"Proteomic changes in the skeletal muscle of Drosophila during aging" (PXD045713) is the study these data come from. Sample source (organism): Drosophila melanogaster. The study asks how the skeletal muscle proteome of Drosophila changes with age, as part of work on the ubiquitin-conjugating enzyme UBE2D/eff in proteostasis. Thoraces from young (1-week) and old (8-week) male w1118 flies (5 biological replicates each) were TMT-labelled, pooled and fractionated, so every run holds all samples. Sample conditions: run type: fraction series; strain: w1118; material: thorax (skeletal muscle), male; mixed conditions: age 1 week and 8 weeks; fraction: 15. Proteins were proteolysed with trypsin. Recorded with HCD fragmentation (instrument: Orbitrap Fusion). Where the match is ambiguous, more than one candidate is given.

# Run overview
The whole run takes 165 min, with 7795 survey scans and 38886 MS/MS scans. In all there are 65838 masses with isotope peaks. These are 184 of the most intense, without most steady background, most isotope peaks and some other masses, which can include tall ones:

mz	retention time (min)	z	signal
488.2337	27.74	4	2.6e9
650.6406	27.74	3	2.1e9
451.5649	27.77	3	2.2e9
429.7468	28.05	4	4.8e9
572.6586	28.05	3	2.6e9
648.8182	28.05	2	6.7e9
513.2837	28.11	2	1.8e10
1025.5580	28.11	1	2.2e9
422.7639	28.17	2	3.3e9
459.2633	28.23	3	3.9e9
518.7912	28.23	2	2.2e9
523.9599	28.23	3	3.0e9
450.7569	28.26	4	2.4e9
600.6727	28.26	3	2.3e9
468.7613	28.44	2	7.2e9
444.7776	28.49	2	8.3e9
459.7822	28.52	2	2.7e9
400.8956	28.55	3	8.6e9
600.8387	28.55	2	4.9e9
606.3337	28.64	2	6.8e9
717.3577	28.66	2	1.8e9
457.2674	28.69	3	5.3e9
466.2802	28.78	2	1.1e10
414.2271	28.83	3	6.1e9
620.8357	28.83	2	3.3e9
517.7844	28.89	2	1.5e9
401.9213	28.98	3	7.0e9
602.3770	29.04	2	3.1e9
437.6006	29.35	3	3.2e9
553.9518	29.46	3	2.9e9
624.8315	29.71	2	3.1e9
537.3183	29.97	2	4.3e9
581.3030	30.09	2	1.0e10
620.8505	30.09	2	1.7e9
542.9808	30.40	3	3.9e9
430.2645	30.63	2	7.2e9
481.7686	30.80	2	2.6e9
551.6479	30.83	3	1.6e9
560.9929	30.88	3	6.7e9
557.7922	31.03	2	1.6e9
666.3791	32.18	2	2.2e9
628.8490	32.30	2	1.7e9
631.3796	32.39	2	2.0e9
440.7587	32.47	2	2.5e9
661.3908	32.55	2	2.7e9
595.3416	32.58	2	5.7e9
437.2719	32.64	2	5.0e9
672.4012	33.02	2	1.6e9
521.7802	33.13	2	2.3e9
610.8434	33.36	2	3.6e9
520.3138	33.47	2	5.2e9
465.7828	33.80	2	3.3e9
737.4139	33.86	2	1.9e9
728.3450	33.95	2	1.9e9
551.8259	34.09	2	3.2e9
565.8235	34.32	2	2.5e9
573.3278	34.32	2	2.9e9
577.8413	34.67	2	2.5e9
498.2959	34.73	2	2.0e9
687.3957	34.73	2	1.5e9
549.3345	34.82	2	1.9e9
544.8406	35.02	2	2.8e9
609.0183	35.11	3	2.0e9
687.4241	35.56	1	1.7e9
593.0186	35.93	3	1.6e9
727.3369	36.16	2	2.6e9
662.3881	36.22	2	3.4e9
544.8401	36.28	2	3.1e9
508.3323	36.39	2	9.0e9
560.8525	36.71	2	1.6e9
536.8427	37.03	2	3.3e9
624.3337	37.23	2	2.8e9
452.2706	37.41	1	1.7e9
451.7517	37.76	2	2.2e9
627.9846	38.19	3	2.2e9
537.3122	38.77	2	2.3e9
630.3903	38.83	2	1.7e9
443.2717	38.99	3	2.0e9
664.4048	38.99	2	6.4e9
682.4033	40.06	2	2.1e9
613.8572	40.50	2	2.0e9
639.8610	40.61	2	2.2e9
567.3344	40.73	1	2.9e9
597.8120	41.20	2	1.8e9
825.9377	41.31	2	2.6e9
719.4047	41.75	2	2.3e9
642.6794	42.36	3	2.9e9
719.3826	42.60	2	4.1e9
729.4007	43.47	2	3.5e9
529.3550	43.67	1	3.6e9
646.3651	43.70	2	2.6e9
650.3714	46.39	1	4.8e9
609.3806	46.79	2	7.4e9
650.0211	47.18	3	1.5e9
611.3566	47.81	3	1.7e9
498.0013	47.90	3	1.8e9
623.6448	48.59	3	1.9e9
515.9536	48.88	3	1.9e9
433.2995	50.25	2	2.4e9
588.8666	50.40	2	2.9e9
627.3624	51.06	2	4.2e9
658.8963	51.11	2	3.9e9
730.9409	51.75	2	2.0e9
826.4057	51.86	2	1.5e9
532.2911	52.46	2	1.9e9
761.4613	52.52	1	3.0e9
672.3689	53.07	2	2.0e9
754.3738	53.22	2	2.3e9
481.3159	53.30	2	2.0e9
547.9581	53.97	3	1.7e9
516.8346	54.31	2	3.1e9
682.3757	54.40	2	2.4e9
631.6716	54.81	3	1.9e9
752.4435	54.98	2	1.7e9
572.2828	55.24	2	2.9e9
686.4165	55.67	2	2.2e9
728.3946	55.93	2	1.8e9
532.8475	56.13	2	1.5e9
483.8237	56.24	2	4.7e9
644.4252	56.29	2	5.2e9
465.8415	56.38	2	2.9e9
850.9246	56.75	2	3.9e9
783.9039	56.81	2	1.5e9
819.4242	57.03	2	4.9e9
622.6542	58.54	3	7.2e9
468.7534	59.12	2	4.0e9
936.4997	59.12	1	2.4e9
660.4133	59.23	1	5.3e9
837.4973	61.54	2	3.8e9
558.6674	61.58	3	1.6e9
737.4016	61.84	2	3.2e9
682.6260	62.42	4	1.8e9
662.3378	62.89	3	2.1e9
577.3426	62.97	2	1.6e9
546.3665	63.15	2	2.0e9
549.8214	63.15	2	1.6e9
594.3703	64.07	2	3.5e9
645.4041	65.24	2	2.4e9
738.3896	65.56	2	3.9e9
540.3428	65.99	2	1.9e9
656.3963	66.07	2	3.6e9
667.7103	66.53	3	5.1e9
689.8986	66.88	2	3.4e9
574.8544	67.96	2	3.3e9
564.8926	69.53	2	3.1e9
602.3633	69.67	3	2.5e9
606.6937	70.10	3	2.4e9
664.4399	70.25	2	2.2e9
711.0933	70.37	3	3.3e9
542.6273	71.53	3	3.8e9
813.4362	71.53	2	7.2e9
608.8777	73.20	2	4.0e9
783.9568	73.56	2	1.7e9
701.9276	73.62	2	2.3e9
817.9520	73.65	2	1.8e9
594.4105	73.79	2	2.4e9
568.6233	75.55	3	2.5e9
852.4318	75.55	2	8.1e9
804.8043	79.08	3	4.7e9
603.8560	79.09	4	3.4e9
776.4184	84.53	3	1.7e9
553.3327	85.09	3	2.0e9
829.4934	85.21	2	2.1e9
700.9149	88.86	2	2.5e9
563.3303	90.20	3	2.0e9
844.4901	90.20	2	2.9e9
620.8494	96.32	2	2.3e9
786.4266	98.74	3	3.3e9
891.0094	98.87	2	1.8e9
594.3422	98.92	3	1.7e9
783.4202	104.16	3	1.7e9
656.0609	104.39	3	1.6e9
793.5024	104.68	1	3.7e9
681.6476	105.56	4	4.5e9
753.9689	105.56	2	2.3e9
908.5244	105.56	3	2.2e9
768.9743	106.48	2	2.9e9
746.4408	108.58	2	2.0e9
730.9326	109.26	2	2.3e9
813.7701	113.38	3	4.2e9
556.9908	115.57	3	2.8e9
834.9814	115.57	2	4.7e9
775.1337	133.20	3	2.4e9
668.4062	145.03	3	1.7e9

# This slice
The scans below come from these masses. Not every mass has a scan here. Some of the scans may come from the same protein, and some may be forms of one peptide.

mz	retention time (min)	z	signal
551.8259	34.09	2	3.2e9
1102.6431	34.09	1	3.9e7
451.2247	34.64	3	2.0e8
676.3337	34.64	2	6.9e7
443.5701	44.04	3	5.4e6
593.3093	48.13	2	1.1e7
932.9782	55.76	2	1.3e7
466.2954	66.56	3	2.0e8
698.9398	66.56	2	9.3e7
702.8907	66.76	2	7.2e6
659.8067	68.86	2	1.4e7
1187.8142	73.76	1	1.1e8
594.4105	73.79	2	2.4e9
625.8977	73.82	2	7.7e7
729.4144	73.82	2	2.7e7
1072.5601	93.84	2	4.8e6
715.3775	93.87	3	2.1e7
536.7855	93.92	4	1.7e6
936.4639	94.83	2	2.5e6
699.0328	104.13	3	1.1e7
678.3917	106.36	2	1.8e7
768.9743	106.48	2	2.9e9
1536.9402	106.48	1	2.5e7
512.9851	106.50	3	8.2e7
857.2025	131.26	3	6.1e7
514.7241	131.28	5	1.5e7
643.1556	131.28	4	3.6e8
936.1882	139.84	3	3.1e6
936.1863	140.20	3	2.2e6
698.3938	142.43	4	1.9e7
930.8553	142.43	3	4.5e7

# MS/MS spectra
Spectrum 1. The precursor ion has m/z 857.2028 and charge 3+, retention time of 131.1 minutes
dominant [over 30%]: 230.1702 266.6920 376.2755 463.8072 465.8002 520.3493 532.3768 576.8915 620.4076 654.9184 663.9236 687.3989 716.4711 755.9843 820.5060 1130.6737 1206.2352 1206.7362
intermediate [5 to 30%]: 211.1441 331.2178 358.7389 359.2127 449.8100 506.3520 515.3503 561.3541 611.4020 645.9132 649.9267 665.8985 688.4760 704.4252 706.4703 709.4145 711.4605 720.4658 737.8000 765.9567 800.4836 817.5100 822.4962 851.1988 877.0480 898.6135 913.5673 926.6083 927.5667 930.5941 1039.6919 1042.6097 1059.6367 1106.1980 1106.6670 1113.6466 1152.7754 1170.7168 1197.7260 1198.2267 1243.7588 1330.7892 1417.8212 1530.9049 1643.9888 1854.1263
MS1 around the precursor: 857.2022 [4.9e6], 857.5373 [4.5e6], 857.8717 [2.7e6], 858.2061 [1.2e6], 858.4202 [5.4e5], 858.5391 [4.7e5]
Fragment assignments:
211.1441: internal PI
230.1702: intact tag
266.6920: y2++
331.2178: a1+
358.7389: b2++
359.2127: b1+
376.2755: y1+
463.8072: b4++
465.8002: y6++
515.3503: y2-NH3+
520.3493: b5++
532.3768: y2+
576.8915: b6++
611.4020: b7-H2O++
620.4076: b7++
654.9184: b8-H2O++
663.9236: b8++
665.8985: y10++
687.3989: y4-NH3+
688.4760: a2+
704.4252: y4+
709.4145: y11++
711.4605: b9-H2O++
716.4711: b2+
720.4658: b9++
737.8000: y16+++
755.9843: b10++
765.9567: y12++
800.4836: y5-NH3+
817.5100: y5+
820.5060: b11++
822.4962: y13++
851.1988: p-H2O+++
877.0480: b12++
898.6135: a4+
913.5673: y6-NH3+
926.6083: b4+
927.5667: y15++
930.5941: y6+
1039.6919: b5+
1042.6097: y7-NH3+
1059.6367: y7+
1106.1980: y16++
1113.6466: y8-NH3+
1130.6737: y8+
1152.7754: b6+
1243.7588: y9+
1330.7892: y10+
1417.8212: y11+
1530.9049: y12+
1643.9888: y13+
1854.1263: y15+
Peptide call: (tmt)-EK(tmt)PIIISSIAELLGDRK(tmt)
Posterior probability: 0.99
Protein: Apolipophorins (apolpp, Q9V496)

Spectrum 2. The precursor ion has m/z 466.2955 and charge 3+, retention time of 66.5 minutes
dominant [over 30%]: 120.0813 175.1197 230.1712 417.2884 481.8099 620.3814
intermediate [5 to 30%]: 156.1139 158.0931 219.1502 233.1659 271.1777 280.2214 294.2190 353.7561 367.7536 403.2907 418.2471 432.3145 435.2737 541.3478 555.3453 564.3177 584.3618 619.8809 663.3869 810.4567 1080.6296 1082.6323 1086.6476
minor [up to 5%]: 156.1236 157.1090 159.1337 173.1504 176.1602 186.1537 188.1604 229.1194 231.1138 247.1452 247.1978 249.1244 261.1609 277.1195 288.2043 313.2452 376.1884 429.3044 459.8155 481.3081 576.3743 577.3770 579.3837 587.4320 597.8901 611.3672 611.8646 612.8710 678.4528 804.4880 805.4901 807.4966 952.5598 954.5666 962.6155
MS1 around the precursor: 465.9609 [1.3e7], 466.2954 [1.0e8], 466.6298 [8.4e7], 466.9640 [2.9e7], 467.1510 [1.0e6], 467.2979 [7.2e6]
Fragment assignments:
120.0813: F immonium
157.1090: y1-H2O+
158.0931: y1-NH3+
175.1197: y1+
219.1502: internal FV-CO
229.1194: internal VE
230.1712: intact tag
233.1659: internal FI-CO
247.1452: internal FV
249.1244: internal EF-CO
261.1609: internal FI
271.1777: y2-NH3+
277.1195: internal EF
288.2043: y2+
294.2190: b1++
367.7536: b2++
376.1884: internal FVE
417.2884: b3++
418.2471: y3-NH3+
435.2737: y3+
481.8099: b4++
555.3453: b5++
564.3177: y4+
587.4320: b1+
663.3869: y5+
810.4567: y6+
962.6155: b4+
Peptide call: (tmt)-K(tmt)FVEFIR
Posterior probability: 0.99
Protein: Apolipophorins (apolpp, Q9V496)

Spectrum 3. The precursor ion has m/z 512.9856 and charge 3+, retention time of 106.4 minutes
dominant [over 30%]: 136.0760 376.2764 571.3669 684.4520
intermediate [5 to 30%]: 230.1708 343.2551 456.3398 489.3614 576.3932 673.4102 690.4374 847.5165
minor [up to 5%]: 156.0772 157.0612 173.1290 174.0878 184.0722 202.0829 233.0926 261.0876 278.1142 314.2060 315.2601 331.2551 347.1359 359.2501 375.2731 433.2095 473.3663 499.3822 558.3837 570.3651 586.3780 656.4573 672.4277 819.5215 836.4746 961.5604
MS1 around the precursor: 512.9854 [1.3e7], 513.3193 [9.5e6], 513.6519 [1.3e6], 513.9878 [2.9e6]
Fragment assignments:
136.0760: Y immonium
174.0878: internal NS-CO
184.0722: internal NS-H2O
202.0829: internal NS
230.1708: intact tag
278.1142: internal YN
315.2601: a1+
343.2551: b1+
359.2501: y1-NH3+
376.2764: y1+
456.3398: b2+
489.3614: y2+
558.3837: y3-H2O+
571.3669: b3+
576.3932: y3+
656.4573: a4+
672.4277: y4-H2O+
673.4102: y4-NH3+
684.4520: b4+
690.4374: y4+
819.5215: a5+
836.4746: y5-NH3+
847.5165: b5+
961.5604: b6+
Peptide call: (tmt)-ILDIYNSLK(tmt)
Posterior probability: 0.99
Protein: Apolipophorins (apolpp, Q9V496)

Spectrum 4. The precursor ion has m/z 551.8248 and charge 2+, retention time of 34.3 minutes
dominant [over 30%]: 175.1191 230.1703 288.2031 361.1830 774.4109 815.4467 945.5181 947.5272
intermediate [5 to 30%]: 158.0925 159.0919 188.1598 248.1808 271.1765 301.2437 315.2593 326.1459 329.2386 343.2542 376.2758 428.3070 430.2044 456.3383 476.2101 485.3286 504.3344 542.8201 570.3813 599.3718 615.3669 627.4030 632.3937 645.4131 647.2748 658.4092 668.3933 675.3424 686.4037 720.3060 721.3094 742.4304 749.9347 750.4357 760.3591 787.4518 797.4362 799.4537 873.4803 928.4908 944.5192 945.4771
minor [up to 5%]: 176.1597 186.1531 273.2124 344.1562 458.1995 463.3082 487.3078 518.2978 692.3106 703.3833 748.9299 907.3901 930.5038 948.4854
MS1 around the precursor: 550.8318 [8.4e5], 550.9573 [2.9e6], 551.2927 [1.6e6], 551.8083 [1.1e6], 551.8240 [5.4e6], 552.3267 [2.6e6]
Fragment assignments:
158.0925: y1-NH3+
175.1191: y1+
230.1703: intact tag
271.1765: y2-NH3+
288.2031: y2+
301.2437: a1+
329.2386: b1+
428.3070: b2+
485.3286: b3+
542.8201: p-H2O++
599.3718: b4+
658.4092: a5+
668.3933: b5-H2O+
675.3424: y6+
686.4037: b5+
774.4109: y7+
787.4518: a6+
797.4362: b6-H2O+
815.4467: b6+
Peptide call: (tmt)-VVGNSELR
Posterior probability: 0.99
Protein: Apolipophorins (apolpp, Q9V496)

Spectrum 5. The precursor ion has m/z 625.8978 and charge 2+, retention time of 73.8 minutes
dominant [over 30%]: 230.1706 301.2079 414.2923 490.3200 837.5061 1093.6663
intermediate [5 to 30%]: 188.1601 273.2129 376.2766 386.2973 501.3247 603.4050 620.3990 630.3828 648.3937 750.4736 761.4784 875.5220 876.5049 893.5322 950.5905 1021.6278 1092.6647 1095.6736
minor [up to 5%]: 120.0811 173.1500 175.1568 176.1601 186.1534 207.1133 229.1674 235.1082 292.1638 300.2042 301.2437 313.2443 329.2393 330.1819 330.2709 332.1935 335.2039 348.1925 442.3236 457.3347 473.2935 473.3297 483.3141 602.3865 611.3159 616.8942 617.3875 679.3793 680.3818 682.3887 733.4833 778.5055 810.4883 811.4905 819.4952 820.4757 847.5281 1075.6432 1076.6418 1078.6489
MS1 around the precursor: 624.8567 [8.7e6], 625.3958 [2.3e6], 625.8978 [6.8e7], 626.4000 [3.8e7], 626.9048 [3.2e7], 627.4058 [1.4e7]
Fragment assignments:
120.0811: F immonium
207.1133: internal SF-CO
230.1706: intact tag
235.1082: internal SF
273.2129: a1+
301.2079: b1+
330.1819: internal ISF-H2O
348.1925: internal ISF
376.2766: y1+
386.2973: a2+
414.2923: b2+
473.2935: y2-NH3+
473.3297: a3+
483.3141: b3-H2O+
490.3200: y2+
501.3247: b3+
603.4050: y3+
616.8942: p-H2O++
617.3875: p-NH3++
620.3990: a4+
630.3828: b4-H2O+
648.3937: b4+
733.4833: a5+
750.4736: y4+
761.4784: b5+
819.4952: y5-H2O+
820.4757: y5-NH3+
837.5061: y5+
847.5281: a6+
875.5220: b6+
950.5905: y6+
Peptide call: (tmt)-AISFLNK(tmt)
Posterior probability: 0.99
Protein: Apolipophorins (apolpp, Q9V496)

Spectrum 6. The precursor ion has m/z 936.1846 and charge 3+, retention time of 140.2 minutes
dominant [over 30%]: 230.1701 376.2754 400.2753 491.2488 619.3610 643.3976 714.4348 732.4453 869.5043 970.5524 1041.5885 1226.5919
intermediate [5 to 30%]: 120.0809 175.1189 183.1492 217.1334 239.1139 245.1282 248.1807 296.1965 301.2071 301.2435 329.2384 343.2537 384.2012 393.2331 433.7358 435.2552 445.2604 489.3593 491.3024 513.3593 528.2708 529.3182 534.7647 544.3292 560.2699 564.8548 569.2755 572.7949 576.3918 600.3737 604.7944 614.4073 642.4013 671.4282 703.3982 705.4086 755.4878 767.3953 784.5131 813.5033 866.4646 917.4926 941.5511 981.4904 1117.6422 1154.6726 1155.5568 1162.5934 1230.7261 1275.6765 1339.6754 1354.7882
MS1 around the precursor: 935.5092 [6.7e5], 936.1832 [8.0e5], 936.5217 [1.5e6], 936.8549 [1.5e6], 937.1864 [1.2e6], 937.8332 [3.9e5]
Fragment assignments:
230.1701: intact tag
239.1139: internal TH
376.2754: y1+
393.2331: b1+
435.2552: y5++
491.3024: y2+
619.3610: y3+
703.3982: b4-CH4SO+
714.4348: y4-H2O+
732.4453: y4+
767.3953: b4+
866.4646: b5+
869.5043: y5+
917.4926: b6-CH4SO+
970.5524: y6+
981.4904: b6+
1041.5885: y7+
1154.6726: y8+
1155.5568: b8+
1162.5934: b9-CH4SO+
1226.5919: b9+
1275.6765: b10-CH4SO+
1339.6754: b10+
1354.7882: y10+
Peptide call: (tmt)-YVQM(ox)VDSSAIISLIATHLQDK(tmt)
Posterior probability: 0.99
Protein: Su(P) protein (mPges2, O77287)
Looks chimeric with: (tmt)-AVEILADIIQNSK(tmt) [z=2] - b2+ 400.2753, b3+ 529.3182, b4+ 642.4013, y4+ 705.4086, b5+ 755.4878, b7+ 941.5511, y8+ 1117.6422, y9+ 1230.7261

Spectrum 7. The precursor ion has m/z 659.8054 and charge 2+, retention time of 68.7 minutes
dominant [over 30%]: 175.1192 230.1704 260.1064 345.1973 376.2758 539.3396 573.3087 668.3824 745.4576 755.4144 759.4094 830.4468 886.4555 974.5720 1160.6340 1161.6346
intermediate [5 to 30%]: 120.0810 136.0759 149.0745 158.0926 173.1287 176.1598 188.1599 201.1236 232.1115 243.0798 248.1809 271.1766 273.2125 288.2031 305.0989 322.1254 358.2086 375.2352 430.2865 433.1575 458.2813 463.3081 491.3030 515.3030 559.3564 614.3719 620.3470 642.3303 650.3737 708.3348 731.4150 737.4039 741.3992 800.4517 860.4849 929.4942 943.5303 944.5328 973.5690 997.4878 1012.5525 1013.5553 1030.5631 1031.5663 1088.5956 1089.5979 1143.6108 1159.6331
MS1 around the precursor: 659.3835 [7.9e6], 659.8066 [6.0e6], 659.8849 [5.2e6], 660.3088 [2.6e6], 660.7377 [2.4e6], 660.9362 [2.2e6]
Fragment assignments:
136.0759: Y immonium
230.1704: intact tag
305.0989: b2+
376.2758: y1+
433.1575: b3+
539.3396: y2+
650.3737: y3-H2O+
668.3824: y3+
737.4039: y4-H2O+
755.4144: y4+
886.4555: y5+
997.4878: y6-NH3+
Peptide call: (ac)-MMQMSEYK(tmt)
Posterior probability: 0.99
Protein: Phospholipid scramblase (scramb2, Q9VZW1)

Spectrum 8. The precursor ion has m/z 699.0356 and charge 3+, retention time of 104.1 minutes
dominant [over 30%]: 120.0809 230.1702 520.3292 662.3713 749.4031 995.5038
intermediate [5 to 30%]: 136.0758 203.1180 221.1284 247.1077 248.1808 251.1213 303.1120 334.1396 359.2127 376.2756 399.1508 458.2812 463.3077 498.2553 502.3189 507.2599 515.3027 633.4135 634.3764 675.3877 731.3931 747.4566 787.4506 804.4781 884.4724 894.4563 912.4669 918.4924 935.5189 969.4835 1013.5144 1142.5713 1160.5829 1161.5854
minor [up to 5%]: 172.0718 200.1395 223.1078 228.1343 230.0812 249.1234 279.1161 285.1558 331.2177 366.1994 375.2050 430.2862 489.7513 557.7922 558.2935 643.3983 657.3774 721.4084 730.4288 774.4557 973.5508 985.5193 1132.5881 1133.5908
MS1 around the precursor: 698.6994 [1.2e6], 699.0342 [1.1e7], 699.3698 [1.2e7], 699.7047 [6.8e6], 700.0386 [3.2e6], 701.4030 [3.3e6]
Fragment assignments:
120.0809: F immonium
136.0758: Y immonium
172.0718: internal GN
200.1395: internal NL-CO
221.1284: internal TF-CO
228.1343: internal NL
230.1702: intact tag
249.1234: internal TF
251.1213: internal FM-CO
279.1161: internal FM
285.1558: internal GNL
303.1120: internal MGN
331.2177: a1+
359.2127: b1+
376.2756: y1+
430.2862: a2+
458.2812: b2+
463.3077: y2+
502.3189: y3-H2O+
515.3027: b3+
520.3292: y3+
633.4135: y4+
634.3764: a4+
662.3713: b4+
721.4084: a5+
730.4288: y5-NH3+
731.3931: b5-H2O+
747.4566: y5+
749.4031: b5+
787.4506: y6-NH3+
804.4781: y6+
884.4724: a6+
894.4563: b6-H2O+
912.4669: b6+
918.4924: y7-NH3+
935.5189: y7+
985.5193: a7+
995.5038: b7-H2O+
1013.5144: b7+
1132.5881: a8+
1133.5908: a8+ iso1
1142.5713: b8-H2O+
1160.5829: b8+
1161.5854: b8+ iso1
Peptide call: (tmt)-EVGFSYTFMGNLGSK(tmt)
Posterior probability: 0.99
Protein: Apolipophorins (apolpp, Q9V496)

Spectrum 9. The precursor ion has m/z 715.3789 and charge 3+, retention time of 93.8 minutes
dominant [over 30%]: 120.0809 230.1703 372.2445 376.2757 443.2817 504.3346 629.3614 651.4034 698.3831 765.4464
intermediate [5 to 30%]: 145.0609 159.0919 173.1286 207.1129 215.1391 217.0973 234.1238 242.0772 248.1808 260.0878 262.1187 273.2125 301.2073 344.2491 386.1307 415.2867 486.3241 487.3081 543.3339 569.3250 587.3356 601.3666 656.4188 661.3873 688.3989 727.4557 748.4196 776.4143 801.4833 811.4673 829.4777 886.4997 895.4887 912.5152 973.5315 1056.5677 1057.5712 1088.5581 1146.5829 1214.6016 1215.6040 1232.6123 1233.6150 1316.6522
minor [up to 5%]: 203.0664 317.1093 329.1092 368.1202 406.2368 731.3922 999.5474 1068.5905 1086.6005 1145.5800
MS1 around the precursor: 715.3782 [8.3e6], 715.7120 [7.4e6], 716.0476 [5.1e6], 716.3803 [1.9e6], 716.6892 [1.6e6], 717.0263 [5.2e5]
Fragment assignments:
120.0809: F immonium
145.0609: internal GS
159.0919: W immonium
203.0664: internal SD
230.1703: intact tag
234.1238: internal FN-CO
242.0772: internal GSD-H2O
260.0878: internal GSD
262.1187: internal FN
273.2125: a1+
301.2073: b1+
317.1093: internal GSDG
344.2491: a2+
372.2445: b2+
376.2757: y1+
415.2867: a3+
443.2817: b3+
486.3241: y2-H2O+
487.3081: y2-NH3+
504.3346: y2+
601.3666: a4+
629.3614: b4+
651.4034: y3+
698.3831: b5-H2O+
748.4196: y4-NH3+
765.4464: y4+
801.4833: a6+
811.4673: b6-H2O+
829.4777: b6+
886.4997: b7+
895.4887: y5-NH3+
912.5152: y5+
973.5315: b8+
999.5474: y6+
1056.5677: y7+
1057.5712: y7+ iso1
1088.5581: b9+
1145.5800: b10+
1146.5829: b10+ iso1
1214.6016: b11-H2O+
1215.6040: b11-H2O+ iso1
1232.6123: b11+
1233.6150: b11+ iso1
Peptide call: (tmt)-AAAWSIGSDGSFNFQK(tmt)
Posterior probability: 0.99
Protein: Apolipophorins (apolpp, Q9V496)

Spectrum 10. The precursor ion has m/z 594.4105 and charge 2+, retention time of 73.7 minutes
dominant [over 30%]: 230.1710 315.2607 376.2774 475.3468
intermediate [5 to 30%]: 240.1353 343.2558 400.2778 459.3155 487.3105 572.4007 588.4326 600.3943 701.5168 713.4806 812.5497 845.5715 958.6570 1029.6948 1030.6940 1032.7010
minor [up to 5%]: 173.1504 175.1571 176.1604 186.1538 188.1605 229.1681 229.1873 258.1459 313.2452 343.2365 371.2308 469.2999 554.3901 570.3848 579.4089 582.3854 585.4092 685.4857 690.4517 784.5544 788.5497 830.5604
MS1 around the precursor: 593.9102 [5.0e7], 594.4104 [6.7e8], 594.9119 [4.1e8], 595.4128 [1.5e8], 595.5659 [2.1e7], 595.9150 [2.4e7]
Fragment assignments:
230.1710: intact tag
240.1353: internal GSI-H2O
258.1459: internal GSI
315.2607: a1+
343.2558: b1+
371.2308: internal GSII
376.2774: y1+
400.2778: b2+
459.3155: a3+
469.2999: b3-H2O+
475.3468: y2+
487.3105: b3+
572.4007: a4+
582.3854: b4-H2O+
585.4092: p-H2O++
588.4326: y3+
600.3943: b4+
685.4857: a5+
701.5168: y4+
713.4806: b5+
784.5544: a6+
788.5497: y5+
812.5497: b6+
845.5715: y6+
Peptide call: (tmt)-IGSIIVK(tmt)
Posterior probability: 0.90
Close rivals: (tmt)-LGSLLVK(tmt) (0.10)
Mass alone cannot separate the I and L versions.
Protein: Apolipophorins (apolpp, Q9V496)

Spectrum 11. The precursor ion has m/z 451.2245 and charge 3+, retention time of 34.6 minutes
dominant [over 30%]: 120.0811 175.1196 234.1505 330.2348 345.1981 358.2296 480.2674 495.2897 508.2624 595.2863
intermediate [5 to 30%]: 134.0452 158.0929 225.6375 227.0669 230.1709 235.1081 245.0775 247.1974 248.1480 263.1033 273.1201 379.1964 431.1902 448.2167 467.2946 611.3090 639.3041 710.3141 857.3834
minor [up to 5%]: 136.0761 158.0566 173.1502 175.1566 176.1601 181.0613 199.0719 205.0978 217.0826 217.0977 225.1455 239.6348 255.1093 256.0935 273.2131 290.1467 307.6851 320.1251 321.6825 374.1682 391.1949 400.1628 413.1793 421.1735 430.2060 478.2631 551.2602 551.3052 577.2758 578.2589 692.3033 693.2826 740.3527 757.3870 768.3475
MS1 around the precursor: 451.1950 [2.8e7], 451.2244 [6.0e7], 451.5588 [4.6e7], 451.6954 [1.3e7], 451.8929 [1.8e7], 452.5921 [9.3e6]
Fragment assignments:
120.0811: F immonium
158.0929: y1-NH3+
175.1196: y1+
199.0719: internal TD-H2O
205.0978: internal FG
217.0826: internal TD
230.1709: intact tag
235.1081: internal FD-CO
239.6348: b2-NH3++
248.1480: b2++
263.1033: internal FD
273.1201: y2-NH3+
290.1467: y2+
320.1251: internal DFG
321.6825: b3++
330.2348: a1+
358.2296: b1+
374.1682: y3-NH3+
379.1964: b4++
391.1949: y3+
400.1628: internal HFD
421.1735: internal DFGT
430.2060: y4-H2O+
431.1902: y4-NH3+
448.2167: y4+
467.2946: a2+
478.2631: b2-NH3+
495.2897: b2+
577.2758: y5-H2O+
578.2589: y5-NH3+
595.2863: y5+
692.3033: y6-H2O+
693.2826: y6-NH3+
710.3141: y6+
740.3527: b4-NH3+
757.3870: b4+
857.3834: y7+
Peptide call: (tmt)-QHFDFGTDR
Posterior probability: 0.99
Protein: Apolipophorins (apolpp, Q9V496)

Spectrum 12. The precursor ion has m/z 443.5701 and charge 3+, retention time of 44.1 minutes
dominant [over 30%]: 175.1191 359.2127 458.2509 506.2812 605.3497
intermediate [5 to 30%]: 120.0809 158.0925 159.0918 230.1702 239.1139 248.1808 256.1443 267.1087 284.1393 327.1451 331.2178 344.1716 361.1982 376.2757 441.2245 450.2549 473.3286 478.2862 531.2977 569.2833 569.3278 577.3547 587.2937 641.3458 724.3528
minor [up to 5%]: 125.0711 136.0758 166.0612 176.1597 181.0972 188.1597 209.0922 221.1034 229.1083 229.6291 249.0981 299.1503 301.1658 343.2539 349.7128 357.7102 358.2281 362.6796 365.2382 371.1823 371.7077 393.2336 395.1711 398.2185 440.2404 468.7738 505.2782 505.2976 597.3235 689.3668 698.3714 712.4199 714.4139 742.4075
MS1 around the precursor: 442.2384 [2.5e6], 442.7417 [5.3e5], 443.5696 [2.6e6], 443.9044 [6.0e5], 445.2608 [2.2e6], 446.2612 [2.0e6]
Fragment assignments:
120.0809: F immonium
158.0925: y1-NH3+
159.0918: W immonium
175.1191: y1+
229.6291: y3++
230.1702: intact tag
239.1139: internal HE-CO
249.0981: internal HE-H2O
256.1443: internal PW-CO
267.1087: internal HE
284.1393: internal PW
331.2178: a1+
344.1716: y2-NH3+
359.2127: b1+
361.1982: y2+
362.6796: y5++
371.7077: b4++
440.2404: y3-H2O+
441.2245: y3-NH3+
458.2509: y3+
478.2862: a2+
506.2812: b2+
569.2833: y4-H2O+
577.3547: a3+
587.2937: y4+
605.3497: b3+
714.4139: a4+
724.3528: y5+
742.4075: b4+
Peptide call: (tmt)-EFVHEPWR
Posterior probability: 0.99
Protein: Cryptochrome-1 (cry, O77059)

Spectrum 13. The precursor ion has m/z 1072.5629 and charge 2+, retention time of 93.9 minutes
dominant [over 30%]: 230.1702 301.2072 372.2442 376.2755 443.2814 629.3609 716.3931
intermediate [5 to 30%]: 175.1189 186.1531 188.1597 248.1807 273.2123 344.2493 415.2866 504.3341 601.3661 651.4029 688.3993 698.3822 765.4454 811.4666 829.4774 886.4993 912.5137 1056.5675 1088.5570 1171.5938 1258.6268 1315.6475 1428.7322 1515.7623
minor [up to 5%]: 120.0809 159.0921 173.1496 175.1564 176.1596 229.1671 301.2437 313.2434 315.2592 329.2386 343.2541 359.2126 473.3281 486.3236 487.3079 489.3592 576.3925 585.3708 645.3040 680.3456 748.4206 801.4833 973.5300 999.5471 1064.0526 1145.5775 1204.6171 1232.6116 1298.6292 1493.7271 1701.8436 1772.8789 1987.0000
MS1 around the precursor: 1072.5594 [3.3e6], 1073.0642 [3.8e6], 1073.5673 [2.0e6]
Same neutral mass as scan 9, in a different charge state and at about the same time. The peaks in common include that scan's b11+, y1+, y2+, y3+, y4+, y5+, y6+ and y7+.
Fragment assignments:
120.0809: F immonium
159.0921: W immonium
230.1702: intact tag
273.2123: a1+
301.2072: b1+
344.2493: a2+
372.2442: b2+
376.2755: y1+
415.2866: a3+
443.2814: b3+
486.3236: y2-H2O+
487.3079: y2-NH3+
504.3341: y2+
601.3661: a4+
629.3609: b4+
651.4029: y3+
688.3993: a5+
698.3822: b5-H2O+
716.3931: b5+
748.4206: y4-NH3+
765.4454: y4+
801.4833: a6+
811.4666: b6-H2O+
829.4774: b6+
886.4993: b7+
912.5137: y5+
973.5300: b8+
999.5471: y6+
1056.5675: y7+
1064.0526: p-NH3++
1088.5570: b9+
1145.5775: b10+
1171.5938: y8+
1204.6171: a11+
1232.6116: b11+
1258.6268: y9+
1298.6292: y10-NH3+
1315.6475: y10+
1428.7322: y11+
1493.7271: b13+
1515.7623: y12+
1701.8436: y13+
1772.8789: y14+
Peptide call: (tmt)-AAAWSIGSDGSFNFQK(tmt)
Posterior probability: 0.99
Protein: Apolipophorins (apolpp, Q9V496)

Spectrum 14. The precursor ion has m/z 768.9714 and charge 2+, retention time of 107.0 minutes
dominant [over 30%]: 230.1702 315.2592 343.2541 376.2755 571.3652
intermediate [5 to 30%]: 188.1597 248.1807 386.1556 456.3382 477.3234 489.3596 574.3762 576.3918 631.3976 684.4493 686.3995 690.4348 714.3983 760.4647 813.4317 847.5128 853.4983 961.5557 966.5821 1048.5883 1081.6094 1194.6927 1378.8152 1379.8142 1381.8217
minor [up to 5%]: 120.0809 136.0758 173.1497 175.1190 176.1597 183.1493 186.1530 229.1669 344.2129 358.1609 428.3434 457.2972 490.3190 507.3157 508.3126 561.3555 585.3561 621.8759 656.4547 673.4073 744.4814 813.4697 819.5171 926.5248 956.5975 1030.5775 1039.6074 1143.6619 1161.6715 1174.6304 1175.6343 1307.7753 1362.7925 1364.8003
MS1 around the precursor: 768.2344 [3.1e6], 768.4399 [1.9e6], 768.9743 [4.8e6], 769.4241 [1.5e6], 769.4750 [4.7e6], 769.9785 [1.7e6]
The same neutral mass as scan 3, in a different charge state. Recurring here: scan 3's b3+, b4+, b5+, b6+, y1+, y2+, y3+ and y4+.
Fragment assignments:
136.0758: Y immonium
230.1702: intact tag
315.2592: a1+
343.2541: b1+
376.2755: y1+
428.3434: a2+
456.3382: b2+
489.3596: y2+
571.3652: b3+
576.3918: y3+
656.4547: a4+
673.4073: y4-NH3+
684.4493: b4+
690.4348: y4+
760.4647: p-NH3++
819.5171: a5+
847.5128: b5+
853.4983: y5+
961.5557: b6+
966.5821: y6+
1030.5775: b7-H2O+
1048.5883: b7+
1081.6094: y7+
1143.6619: b8-H2O+
1161.6715: b8+
1194.6927: y8+
Peptide call: (tmt)-ILDIYNSLK(tmt)
Posterior probability: 0.99
Protein: Apolipophorins (apolpp, Q9V496)

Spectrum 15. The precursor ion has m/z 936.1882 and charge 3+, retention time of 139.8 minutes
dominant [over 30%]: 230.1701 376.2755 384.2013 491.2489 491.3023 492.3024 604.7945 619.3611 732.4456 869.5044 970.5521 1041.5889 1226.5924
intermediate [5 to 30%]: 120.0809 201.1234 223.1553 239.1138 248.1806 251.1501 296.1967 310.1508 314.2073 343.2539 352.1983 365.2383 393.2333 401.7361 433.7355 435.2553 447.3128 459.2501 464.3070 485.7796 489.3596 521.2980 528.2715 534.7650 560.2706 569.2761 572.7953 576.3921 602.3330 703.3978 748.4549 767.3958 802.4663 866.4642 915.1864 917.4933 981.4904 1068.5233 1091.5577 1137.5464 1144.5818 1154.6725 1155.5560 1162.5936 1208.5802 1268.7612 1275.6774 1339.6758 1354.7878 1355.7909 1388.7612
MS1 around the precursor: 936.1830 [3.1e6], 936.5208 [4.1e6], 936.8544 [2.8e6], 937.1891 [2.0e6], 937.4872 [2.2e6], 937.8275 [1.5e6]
Same precursor as scan 6 and at about the same time. The peaks in common include scan 6's y3+, y4+, y5+, y5++, y6+, y7+, y8+ and y10+.
Fragment assignments:
201.1234: internal IS
223.1553: internal HL-CO
230.1701: intact tag
239.1138: internal TH
251.1501: internal HL
296.1967: internal IIS-H2O
310.1508: internal ATH
314.2073: internal IIS
352.1983: internal THL
365.2383: a1+
376.2755: y1+
393.2333: b1+
435.2553: y5++
464.3070: a2+
485.7796: y6++
491.3023: y2+
492.3024: b2+
521.2980: y7++
602.3330: y3-NH3+
619.3611: y3+
703.3978: b4-CH4SO+
732.4456: y4+
767.3958: b4+
802.4663: b5-CH4SO+
866.4642: b5+
869.5044: y5+
917.4933: b6-CH4SO+
970.5521: y6+
981.4904: b6+
1041.5889: y7+
1068.5233: b7+
1091.5577: b8-CH4SO+
1137.5464: b8-H2O+
1154.6725: y8+
1155.5560: b8+
1162.5936: b9-CH4SO+
1208.5802: b9-H2O+
1226.5924: b9+
1275.6774: b10-CH4SO+
1339.6758: b10+
1354.7878: y10+
1355.7909: y10+ iso1
1388.7612: b11-CH4SO+
Peptide call: (tmt)-YVQM(ox)VDSSAIISLIATHLQDK(tmt)
Posterior probability: 0.99
Protein: Su(P) protein (mPges2, O77287)

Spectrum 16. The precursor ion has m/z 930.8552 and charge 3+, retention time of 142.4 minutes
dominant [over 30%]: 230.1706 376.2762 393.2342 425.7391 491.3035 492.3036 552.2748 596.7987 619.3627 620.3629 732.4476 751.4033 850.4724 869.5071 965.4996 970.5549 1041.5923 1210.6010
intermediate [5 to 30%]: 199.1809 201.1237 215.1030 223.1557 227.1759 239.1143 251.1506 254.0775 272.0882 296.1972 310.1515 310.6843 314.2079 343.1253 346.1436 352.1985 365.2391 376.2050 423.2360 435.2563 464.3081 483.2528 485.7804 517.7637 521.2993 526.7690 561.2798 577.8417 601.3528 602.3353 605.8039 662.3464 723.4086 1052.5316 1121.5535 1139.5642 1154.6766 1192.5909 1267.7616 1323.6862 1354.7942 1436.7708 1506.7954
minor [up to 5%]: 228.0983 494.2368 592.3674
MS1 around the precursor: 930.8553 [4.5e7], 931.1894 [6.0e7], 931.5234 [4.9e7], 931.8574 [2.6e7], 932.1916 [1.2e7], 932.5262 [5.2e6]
Against scan 6, this peptide measures about 15.99 Da lighter. Recurring here: scan 6's y3+, y4+, y5+, y5++, y6+, y7+, y8+ and y10+. Moved by the same mass: scan 6's b4+ to 751.4033, b5+ to 850.4724, b6+ to 965.4996, b8+ to 1139.5642, b9+ to 1210.6010.
Fragment assignments:
199.1809: internal II-CO
201.1237: internal IS
215.1030: internal VD
223.1557: internal HL-CO
227.1759: internal II
230.1706: intact tag
239.1143: internal TH
251.1506: internal HL
296.1972: internal IIS-H2O
310.1515: internal ATH
314.2079: internal IIS
346.1436: internal MVD
352.1985: internal THL
365.2391: a1+
376.2762: y1+
393.2342: b1+
423.2360: internal IATH
435.2563: y5++
464.3081: a2+
485.7804: y6++
491.3035: y2+
492.3036: b2+
494.2368: internal HLQD
521.2993: y7++
577.8417: y8++
592.3674: a3+
601.3528: y3-H2O+
602.3353: y3-NH3+
619.3627: y3+
620.3629: b3+
723.4086: a4+
732.4476: y4+
751.4033: b4+
850.4724: b5+
869.5071: y5+
965.4996: b6+
970.5549: y6+
1041.5923: y7+
1052.5316: b7+
1121.5535: b8-H2O+
1139.5642: b8+
1154.6766: y8+
1192.5909: b9-H2O+
1210.6010: b9+
1267.7616: y9+
1323.6862: b10+
1354.7942: y10+
1436.7708: b11+
Peptide call: (tmt)-YVQMVDSSAIISLIATHLQDK(tmt)
Posterior probability: 0.99
Protein: Su(P) protein (mPges2, O77287)

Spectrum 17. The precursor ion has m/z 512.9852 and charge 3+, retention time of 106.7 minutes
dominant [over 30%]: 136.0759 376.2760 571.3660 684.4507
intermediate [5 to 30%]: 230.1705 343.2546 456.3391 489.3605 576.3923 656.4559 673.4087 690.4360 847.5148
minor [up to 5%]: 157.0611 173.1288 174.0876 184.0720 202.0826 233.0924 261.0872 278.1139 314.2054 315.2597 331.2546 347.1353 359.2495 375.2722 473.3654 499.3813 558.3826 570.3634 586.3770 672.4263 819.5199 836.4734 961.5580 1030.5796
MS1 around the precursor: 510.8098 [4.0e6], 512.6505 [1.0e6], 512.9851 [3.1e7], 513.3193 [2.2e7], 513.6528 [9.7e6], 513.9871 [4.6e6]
Same precursor as scan 3 and at about the same time. The peaks in common include scan 3's b3+, b4+, b5+, b6+, y1+, y2+, y3+ and y4+.
Fragment assignments:
136.0759: Y immonium
174.0876: internal NS-CO
184.0720: internal NS-H2O
202.0826: internal NS
230.1705: intact tag
278.1139: internal YN
315.2597: a1+
343.2546: b1+
359.2495: y1-NH3+
376.2760: y1+
456.3391: b2+
489.3605: y2+
558.3826: y3-H2O+
571.3660: b3+
576.3923: y3+
656.4559: a4+
672.4263: y4-H2O+
673.4087: y4-NH3+
684.4507: b4+
690.4360: y4+
819.5199: a5+
836.4734: y5-NH3+
847.5148: b5+
961.5580: b6+
1030.5796: b7-H2O+
Peptide call: (tmt)-ILDIYNSLK(tmt)
Posterior probability: 0.99
Protein: Apolipophorins (apolpp, Q9V496)

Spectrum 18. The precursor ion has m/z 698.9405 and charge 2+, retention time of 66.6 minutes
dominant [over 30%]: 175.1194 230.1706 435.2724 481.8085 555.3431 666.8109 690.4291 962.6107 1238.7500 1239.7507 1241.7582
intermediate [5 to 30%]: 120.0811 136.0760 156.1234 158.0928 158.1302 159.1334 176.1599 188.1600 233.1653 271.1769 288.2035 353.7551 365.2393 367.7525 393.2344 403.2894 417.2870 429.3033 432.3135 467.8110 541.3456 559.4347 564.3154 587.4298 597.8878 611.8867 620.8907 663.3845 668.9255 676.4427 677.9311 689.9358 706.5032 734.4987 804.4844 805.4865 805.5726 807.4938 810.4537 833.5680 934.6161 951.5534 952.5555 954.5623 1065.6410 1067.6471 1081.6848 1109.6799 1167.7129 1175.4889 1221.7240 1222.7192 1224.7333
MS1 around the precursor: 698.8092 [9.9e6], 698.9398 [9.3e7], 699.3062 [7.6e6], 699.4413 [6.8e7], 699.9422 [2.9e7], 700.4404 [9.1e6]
The same neutral mass as scan 2, in a different charge state and at about the same time. Shared peaks include that scan's b4++, b5++, y1+, y2+, y3+, y4+, y5+ and y6+.
Fragment assignments:
120.0811: F immonium
158.0928: y1-NH3+
175.1194: y1+
230.1706: intact tag
271.1769: y2-NH3+
288.2035: y2+
435.2724: y3+
481.8085: b4++
555.3431: b5++
559.4347: a1+
564.3154: y4+
587.4298: b1+
611.8867: b6++
663.3845: y5+
689.9358: p-H2O++
690.4291: p-NH3++
706.5032: a2+
734.4987: b2+
805.5726: a3+
810.4537: y6+
833.5680: b3+
934.6161: a4+
962.6107: b4+
1081.6848: a5+
1109.6799: b5+
Peptide call: (tmt)-K(tmt)FVEFIR
Posterior probability: 0.99
Protein: Apolipophorins (apolpp, Q9V496)

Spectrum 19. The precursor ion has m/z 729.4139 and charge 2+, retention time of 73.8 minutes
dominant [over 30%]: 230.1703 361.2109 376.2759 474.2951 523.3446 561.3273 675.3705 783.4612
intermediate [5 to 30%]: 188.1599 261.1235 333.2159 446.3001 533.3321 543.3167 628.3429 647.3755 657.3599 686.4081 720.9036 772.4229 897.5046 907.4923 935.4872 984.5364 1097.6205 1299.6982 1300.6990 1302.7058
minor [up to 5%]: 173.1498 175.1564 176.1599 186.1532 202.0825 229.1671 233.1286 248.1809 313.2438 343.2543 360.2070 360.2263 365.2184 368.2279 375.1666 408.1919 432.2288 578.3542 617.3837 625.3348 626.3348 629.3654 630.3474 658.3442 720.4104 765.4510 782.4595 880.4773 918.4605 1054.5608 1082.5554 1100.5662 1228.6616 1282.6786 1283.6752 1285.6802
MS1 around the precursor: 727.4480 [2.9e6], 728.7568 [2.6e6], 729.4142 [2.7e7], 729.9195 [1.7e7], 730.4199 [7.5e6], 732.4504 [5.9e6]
Fragment assignments:
202.0825: internal SN
230.1703: intact tag
233.1286: internal PY-CO
261.1235: internal PY
333.2159: a1+
361.2109: b1+
375.1666: internal NPY
376.2759: y1+
408.1919: internal PYF
446.3001: a2+
474.2951: b2+
523.3446: y2+
533.3321: a3+
543.3167: b3-H2O+
561.3273: b3+
647.3755: a4+
657.3599: b4-H2O+
658.3442: b4-NH3+
675.3705: b4+
686.4081: y3+
720.4104: p-H2O++
720.9036: p-NH3++
765.4510: y4-H2O+
772.4229: b5+
783.4612: y4+
880.4773: y5-NH3+
897.5046: y5+
907.4923: a6+
918.4605: b6-NH3+
935.4872: b6+
984.5364: y6+
1054.5608: a7+
1082.5554: b7+
1097.6205: y7+
Peptide call: (tmt)-MLSNPYFK(tmt)
Posterior probability: 0.99
Protein: Uncharacterized protein (Dmel\CG15386, Q9VQ88)

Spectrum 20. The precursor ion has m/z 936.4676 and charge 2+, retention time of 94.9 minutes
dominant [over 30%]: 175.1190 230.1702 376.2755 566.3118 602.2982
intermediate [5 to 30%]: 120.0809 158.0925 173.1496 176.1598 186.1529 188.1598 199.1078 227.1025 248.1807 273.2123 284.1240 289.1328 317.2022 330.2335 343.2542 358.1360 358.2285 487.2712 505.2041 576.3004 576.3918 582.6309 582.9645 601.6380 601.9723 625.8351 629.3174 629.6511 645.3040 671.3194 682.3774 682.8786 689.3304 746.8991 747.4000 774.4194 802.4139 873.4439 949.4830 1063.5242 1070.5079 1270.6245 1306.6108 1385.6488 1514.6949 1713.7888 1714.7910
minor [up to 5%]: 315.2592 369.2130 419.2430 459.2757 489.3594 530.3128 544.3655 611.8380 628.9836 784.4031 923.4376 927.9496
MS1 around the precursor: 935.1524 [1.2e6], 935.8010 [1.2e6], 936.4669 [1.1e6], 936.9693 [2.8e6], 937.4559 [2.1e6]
Fragment assignments:
120.0809: F immonium
158.0925: y1-NH3+
175.1190: y1+
230.1702: intact tag
289.1328: y2-NH3+
330.2335: a1+
358.1360: internal NQD
358.2285: b1+
419.2430: y3+
459.2757: a2+
487.2712: b2+
505.2041: internal FNQD
566.3118: y4+
602.2982: b3+
671.3194: b4-H2O+
689.3304: b4+
774.4194: a5+
784.4031: b5-H2O+
802.4139: b5+
923.4376: y7+
927.9496: p-NH3++
949.4830: b6+
1063.5242: b7+
1070.5079: y8+
1270.6245: y10+
1306.6108: b9+
1385.6488: y11+
1514.6949: y12+
Peptide call: (tmt)-QEDSIFNQDFLMR
Posterior probability: 0.90
Protein: Protein retinal degeneration B (rdgB, P43125)

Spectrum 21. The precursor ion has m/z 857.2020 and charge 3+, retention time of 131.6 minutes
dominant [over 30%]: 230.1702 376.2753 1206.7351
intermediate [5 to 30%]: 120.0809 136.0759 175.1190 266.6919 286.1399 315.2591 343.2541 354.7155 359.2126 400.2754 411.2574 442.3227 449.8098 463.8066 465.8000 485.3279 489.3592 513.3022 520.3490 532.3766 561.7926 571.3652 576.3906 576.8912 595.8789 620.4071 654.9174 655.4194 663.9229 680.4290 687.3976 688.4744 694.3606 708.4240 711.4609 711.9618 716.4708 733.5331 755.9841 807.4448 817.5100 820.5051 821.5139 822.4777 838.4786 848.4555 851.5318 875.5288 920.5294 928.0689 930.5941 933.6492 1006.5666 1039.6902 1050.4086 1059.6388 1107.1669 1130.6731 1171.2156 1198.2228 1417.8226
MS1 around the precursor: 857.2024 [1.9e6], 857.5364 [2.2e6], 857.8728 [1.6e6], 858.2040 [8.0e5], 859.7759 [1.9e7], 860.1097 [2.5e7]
The same precursor as scan 1 and at about the same time. Recurring here: that scan's y2+, y2++, y5+, y6+, y6++, y7+, y8+ and y11+.
Fragment assignments:
230.1702: intact tag
266.6919: y2++
286.1399: internal LGD
359.2126: b1+
376.2753: y1+
463.8066: b4++
465.8000: y6++
520.3490: b5++
532.3766: y2+
576.8912: b6++
620.4071: b7++
654.9174: b8-H2O++
655.4194: b8-H2O++ iso1
663.9229: b8++
687.3976: y4-NH3+
688.4744: a2+
711.4609: b9-H2O++
711.9618: b9-H2O++ iso1
716.4708: b2+
755.9841: b10++
817.5100: y5+
820.5051: b11++
851.5318: p-NH3+++
930.5941: y6+
1039.6902: b5+
1059.6388: y7+
1130.6731: y8+
1417.8226: y11+
Peptide call: (tmt)-EK(tmt)PIIISSIAELLGDRK(tmt)
Posterior probability: 0.99
Protein: Apolipophorins (apolpp, Q9V496)

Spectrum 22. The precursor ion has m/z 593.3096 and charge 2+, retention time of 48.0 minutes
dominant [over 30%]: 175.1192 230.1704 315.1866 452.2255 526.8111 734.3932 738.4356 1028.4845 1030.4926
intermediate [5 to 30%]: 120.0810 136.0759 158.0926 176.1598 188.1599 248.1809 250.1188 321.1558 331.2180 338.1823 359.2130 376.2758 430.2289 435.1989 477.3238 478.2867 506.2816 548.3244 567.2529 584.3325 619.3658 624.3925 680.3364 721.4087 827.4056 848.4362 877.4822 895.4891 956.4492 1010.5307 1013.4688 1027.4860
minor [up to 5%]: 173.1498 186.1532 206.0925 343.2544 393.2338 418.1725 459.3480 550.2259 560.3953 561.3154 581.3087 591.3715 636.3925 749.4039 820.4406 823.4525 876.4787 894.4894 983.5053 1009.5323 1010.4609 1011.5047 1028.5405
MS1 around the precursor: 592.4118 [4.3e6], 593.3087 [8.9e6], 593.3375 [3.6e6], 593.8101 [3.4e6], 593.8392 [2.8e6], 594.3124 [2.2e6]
Fragment assignments:
120.0810: F immonium
136.0759: Y immonium
158.0926: y1-NH3+
175.1192: y1+
230.1704: intact tag
321.1558: y2-NH3+
331.2180: a1+
338.1823: y2+
359.2130: b1+
435.1989: y3-NH3+
452.2255: y3+
478.2867: a2+
506.2816: b2+
550.2259: y4-NH3+
567.2529: y4+
591.3715: a3+
619.3658: b3+
680.3364: y5+
734.3932: b4+
820.4406: a5+
827.4056: y6+
848.4362: b5+
983.5053: a6+
1011.5047: b6+
Peptide call: (tmt)-EFLDNYR
Posterior probability: 0.99
Protein: Maltase A2 (Mal-A2, P07191)

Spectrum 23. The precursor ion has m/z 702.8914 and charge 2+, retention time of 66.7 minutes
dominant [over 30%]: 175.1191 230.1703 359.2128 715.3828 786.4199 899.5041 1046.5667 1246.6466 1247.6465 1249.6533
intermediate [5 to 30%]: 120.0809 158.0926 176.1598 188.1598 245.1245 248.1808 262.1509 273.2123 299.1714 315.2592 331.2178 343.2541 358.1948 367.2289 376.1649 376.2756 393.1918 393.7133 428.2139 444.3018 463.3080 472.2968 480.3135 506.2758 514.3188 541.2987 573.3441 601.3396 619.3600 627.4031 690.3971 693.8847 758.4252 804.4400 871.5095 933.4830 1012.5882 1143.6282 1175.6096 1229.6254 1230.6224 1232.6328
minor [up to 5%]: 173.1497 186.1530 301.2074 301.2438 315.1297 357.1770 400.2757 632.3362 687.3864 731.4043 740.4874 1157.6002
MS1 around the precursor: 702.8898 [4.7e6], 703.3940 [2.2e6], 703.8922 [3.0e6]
Fragment assignments:
158.0926: y1-NH3+
175.1191: y1+
230.1703: intact tag
245.1245: y2-NH3+
262.1509: y2+
299.1714: internal NAL
315.1297: internal ENA
331.2178: a1+
357.1770: internal LEN
359.2128: b1+
376.1649: y3-NH3+
393.1918: y3+
428.2139: internal LENA
444.3018: a2+
472.2968: b2+
506.2758: y4+
573.3441: a3+
601.3396: b3+
619.3600: y5+
687.3864: a4+
690.3971: y6+
693.8847: p-H2O++
715.3828: b4+
758.4252: a5+
786.4199: b5+
804.4400: y7+
871.5095: a6+
899.5041: b6+
933.4830: y8+
1012.5882: b7+
1046.5667: y9+
1143.6282: b8+
Peptide call: (tmt)-ELENALIMSR
Posterior probability: 0.99
Protein: WD repeat domain 62, isoform G (Wdr62, M9PB01)

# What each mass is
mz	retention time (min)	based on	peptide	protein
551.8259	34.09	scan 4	(tmt)-VVGNSELR	apolpp
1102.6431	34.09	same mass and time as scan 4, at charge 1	(tmt)-VVGNSELR	apolpp
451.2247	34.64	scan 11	(tmt)-QHFDFGTDR	apolpp
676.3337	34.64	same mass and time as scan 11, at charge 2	(tmt)-QHFDFGTDR	apolpp
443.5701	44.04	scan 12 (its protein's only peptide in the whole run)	(tmt)-EFVHEPWR	cry (rests on one peptide)
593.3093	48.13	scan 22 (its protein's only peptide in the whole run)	(tmt)-EFLDNYR	Mal-A2 (rests on one peptide)
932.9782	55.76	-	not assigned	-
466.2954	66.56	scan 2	(tmt)-K(tmt)FVEFIR	apolpp
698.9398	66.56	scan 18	(tmt)-K(tmt)FVEFIR	apolpp
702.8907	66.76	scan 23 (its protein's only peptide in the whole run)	(tmt)-ELENALIMSR	Wdr62 (rests on one peptide)
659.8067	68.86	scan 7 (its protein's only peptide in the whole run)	(ac)-MMQMSEYK(tmt)	scramb2 (rests on one peptide)
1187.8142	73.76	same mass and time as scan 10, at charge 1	(tmt)-IGSIIVK(tmt)	apolpp
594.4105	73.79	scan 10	(tmt)-IGSIIVK(tmt)	apolpp
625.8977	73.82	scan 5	(tmt)-AISFLNK(tmt)	apolpp
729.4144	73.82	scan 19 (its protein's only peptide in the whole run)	(tmt)-MLSNPYFK(tmt)	Uncharacterized protein (Q9VQ88) (rests on one peptide)
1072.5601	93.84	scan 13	(tmt)-AAAWSIGSDGSFNFQK(tmt)	apolpp
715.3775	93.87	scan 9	(tmt)-AAAWSIGSDGSFNFQK(tmt)	apolpp
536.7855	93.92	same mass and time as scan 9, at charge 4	(tmt)-AAAWSIGSDGSFNFQK(tmt)	apolpp
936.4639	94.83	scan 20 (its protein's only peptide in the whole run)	(tmt)-QEDSIFNQDFLMR	rdgB (rests on one peptide)
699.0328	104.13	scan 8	(tmt)-EVGFSYTFMGNLGSK(tmt)	apolpp
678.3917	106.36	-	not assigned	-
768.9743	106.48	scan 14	(tmt)-ILDIYNSLK(tmt)	apolpp
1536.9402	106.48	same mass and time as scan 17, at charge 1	(tmt)-ILDIYNSLK(tmt)	apolpp
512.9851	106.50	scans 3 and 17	(tmt)-ILDIYNSLK(tmt)	apolpp
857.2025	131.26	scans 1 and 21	(tmt)-EK(tmt)PIIISSIAELLGDRK(tmt)	apolpp
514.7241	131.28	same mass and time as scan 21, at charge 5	(tmt)-EK(tmt)PIIISSIAELLGDRK(tmt)	apolpp
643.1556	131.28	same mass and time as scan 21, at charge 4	(tmt)-EK(tmt)PIIISSIAELLGDRK(tmt)	apolpp
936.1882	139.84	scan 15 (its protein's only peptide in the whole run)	(tmt)-YVQM(ox)VDSSAIISLIATHLQDK(tmt)	mPges2 (rests on one peptide)
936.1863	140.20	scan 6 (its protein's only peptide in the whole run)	(tmt)-YVQM(ox)VDSSAIISLIATHLQDK(tmt)	mPges2 (rests on one peptide)
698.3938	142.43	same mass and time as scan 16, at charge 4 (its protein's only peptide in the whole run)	(tmt)-YVQMVDSSAIISLIATHLQDK(tmt)	mPges2 (rests on one peptide)
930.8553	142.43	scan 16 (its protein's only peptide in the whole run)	(tmt)-YVQMVDSSAIISLIATHLQDK(tmt)	mPges2 (rests on one peptide)

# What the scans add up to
- Scans 1, 2, 3, 4, 5, 8, 9, 10, 11, 13, 14, 17, 18 and 21: 9 peptides of Apolipophorins (apolpp, Q9V496). These scans cover residues 323-329, 1217-1232, 1283-1289, 1882-1898, 2005-2028, 2242-2249, 2304-2310 and 3152-3160 of its 3351 residues.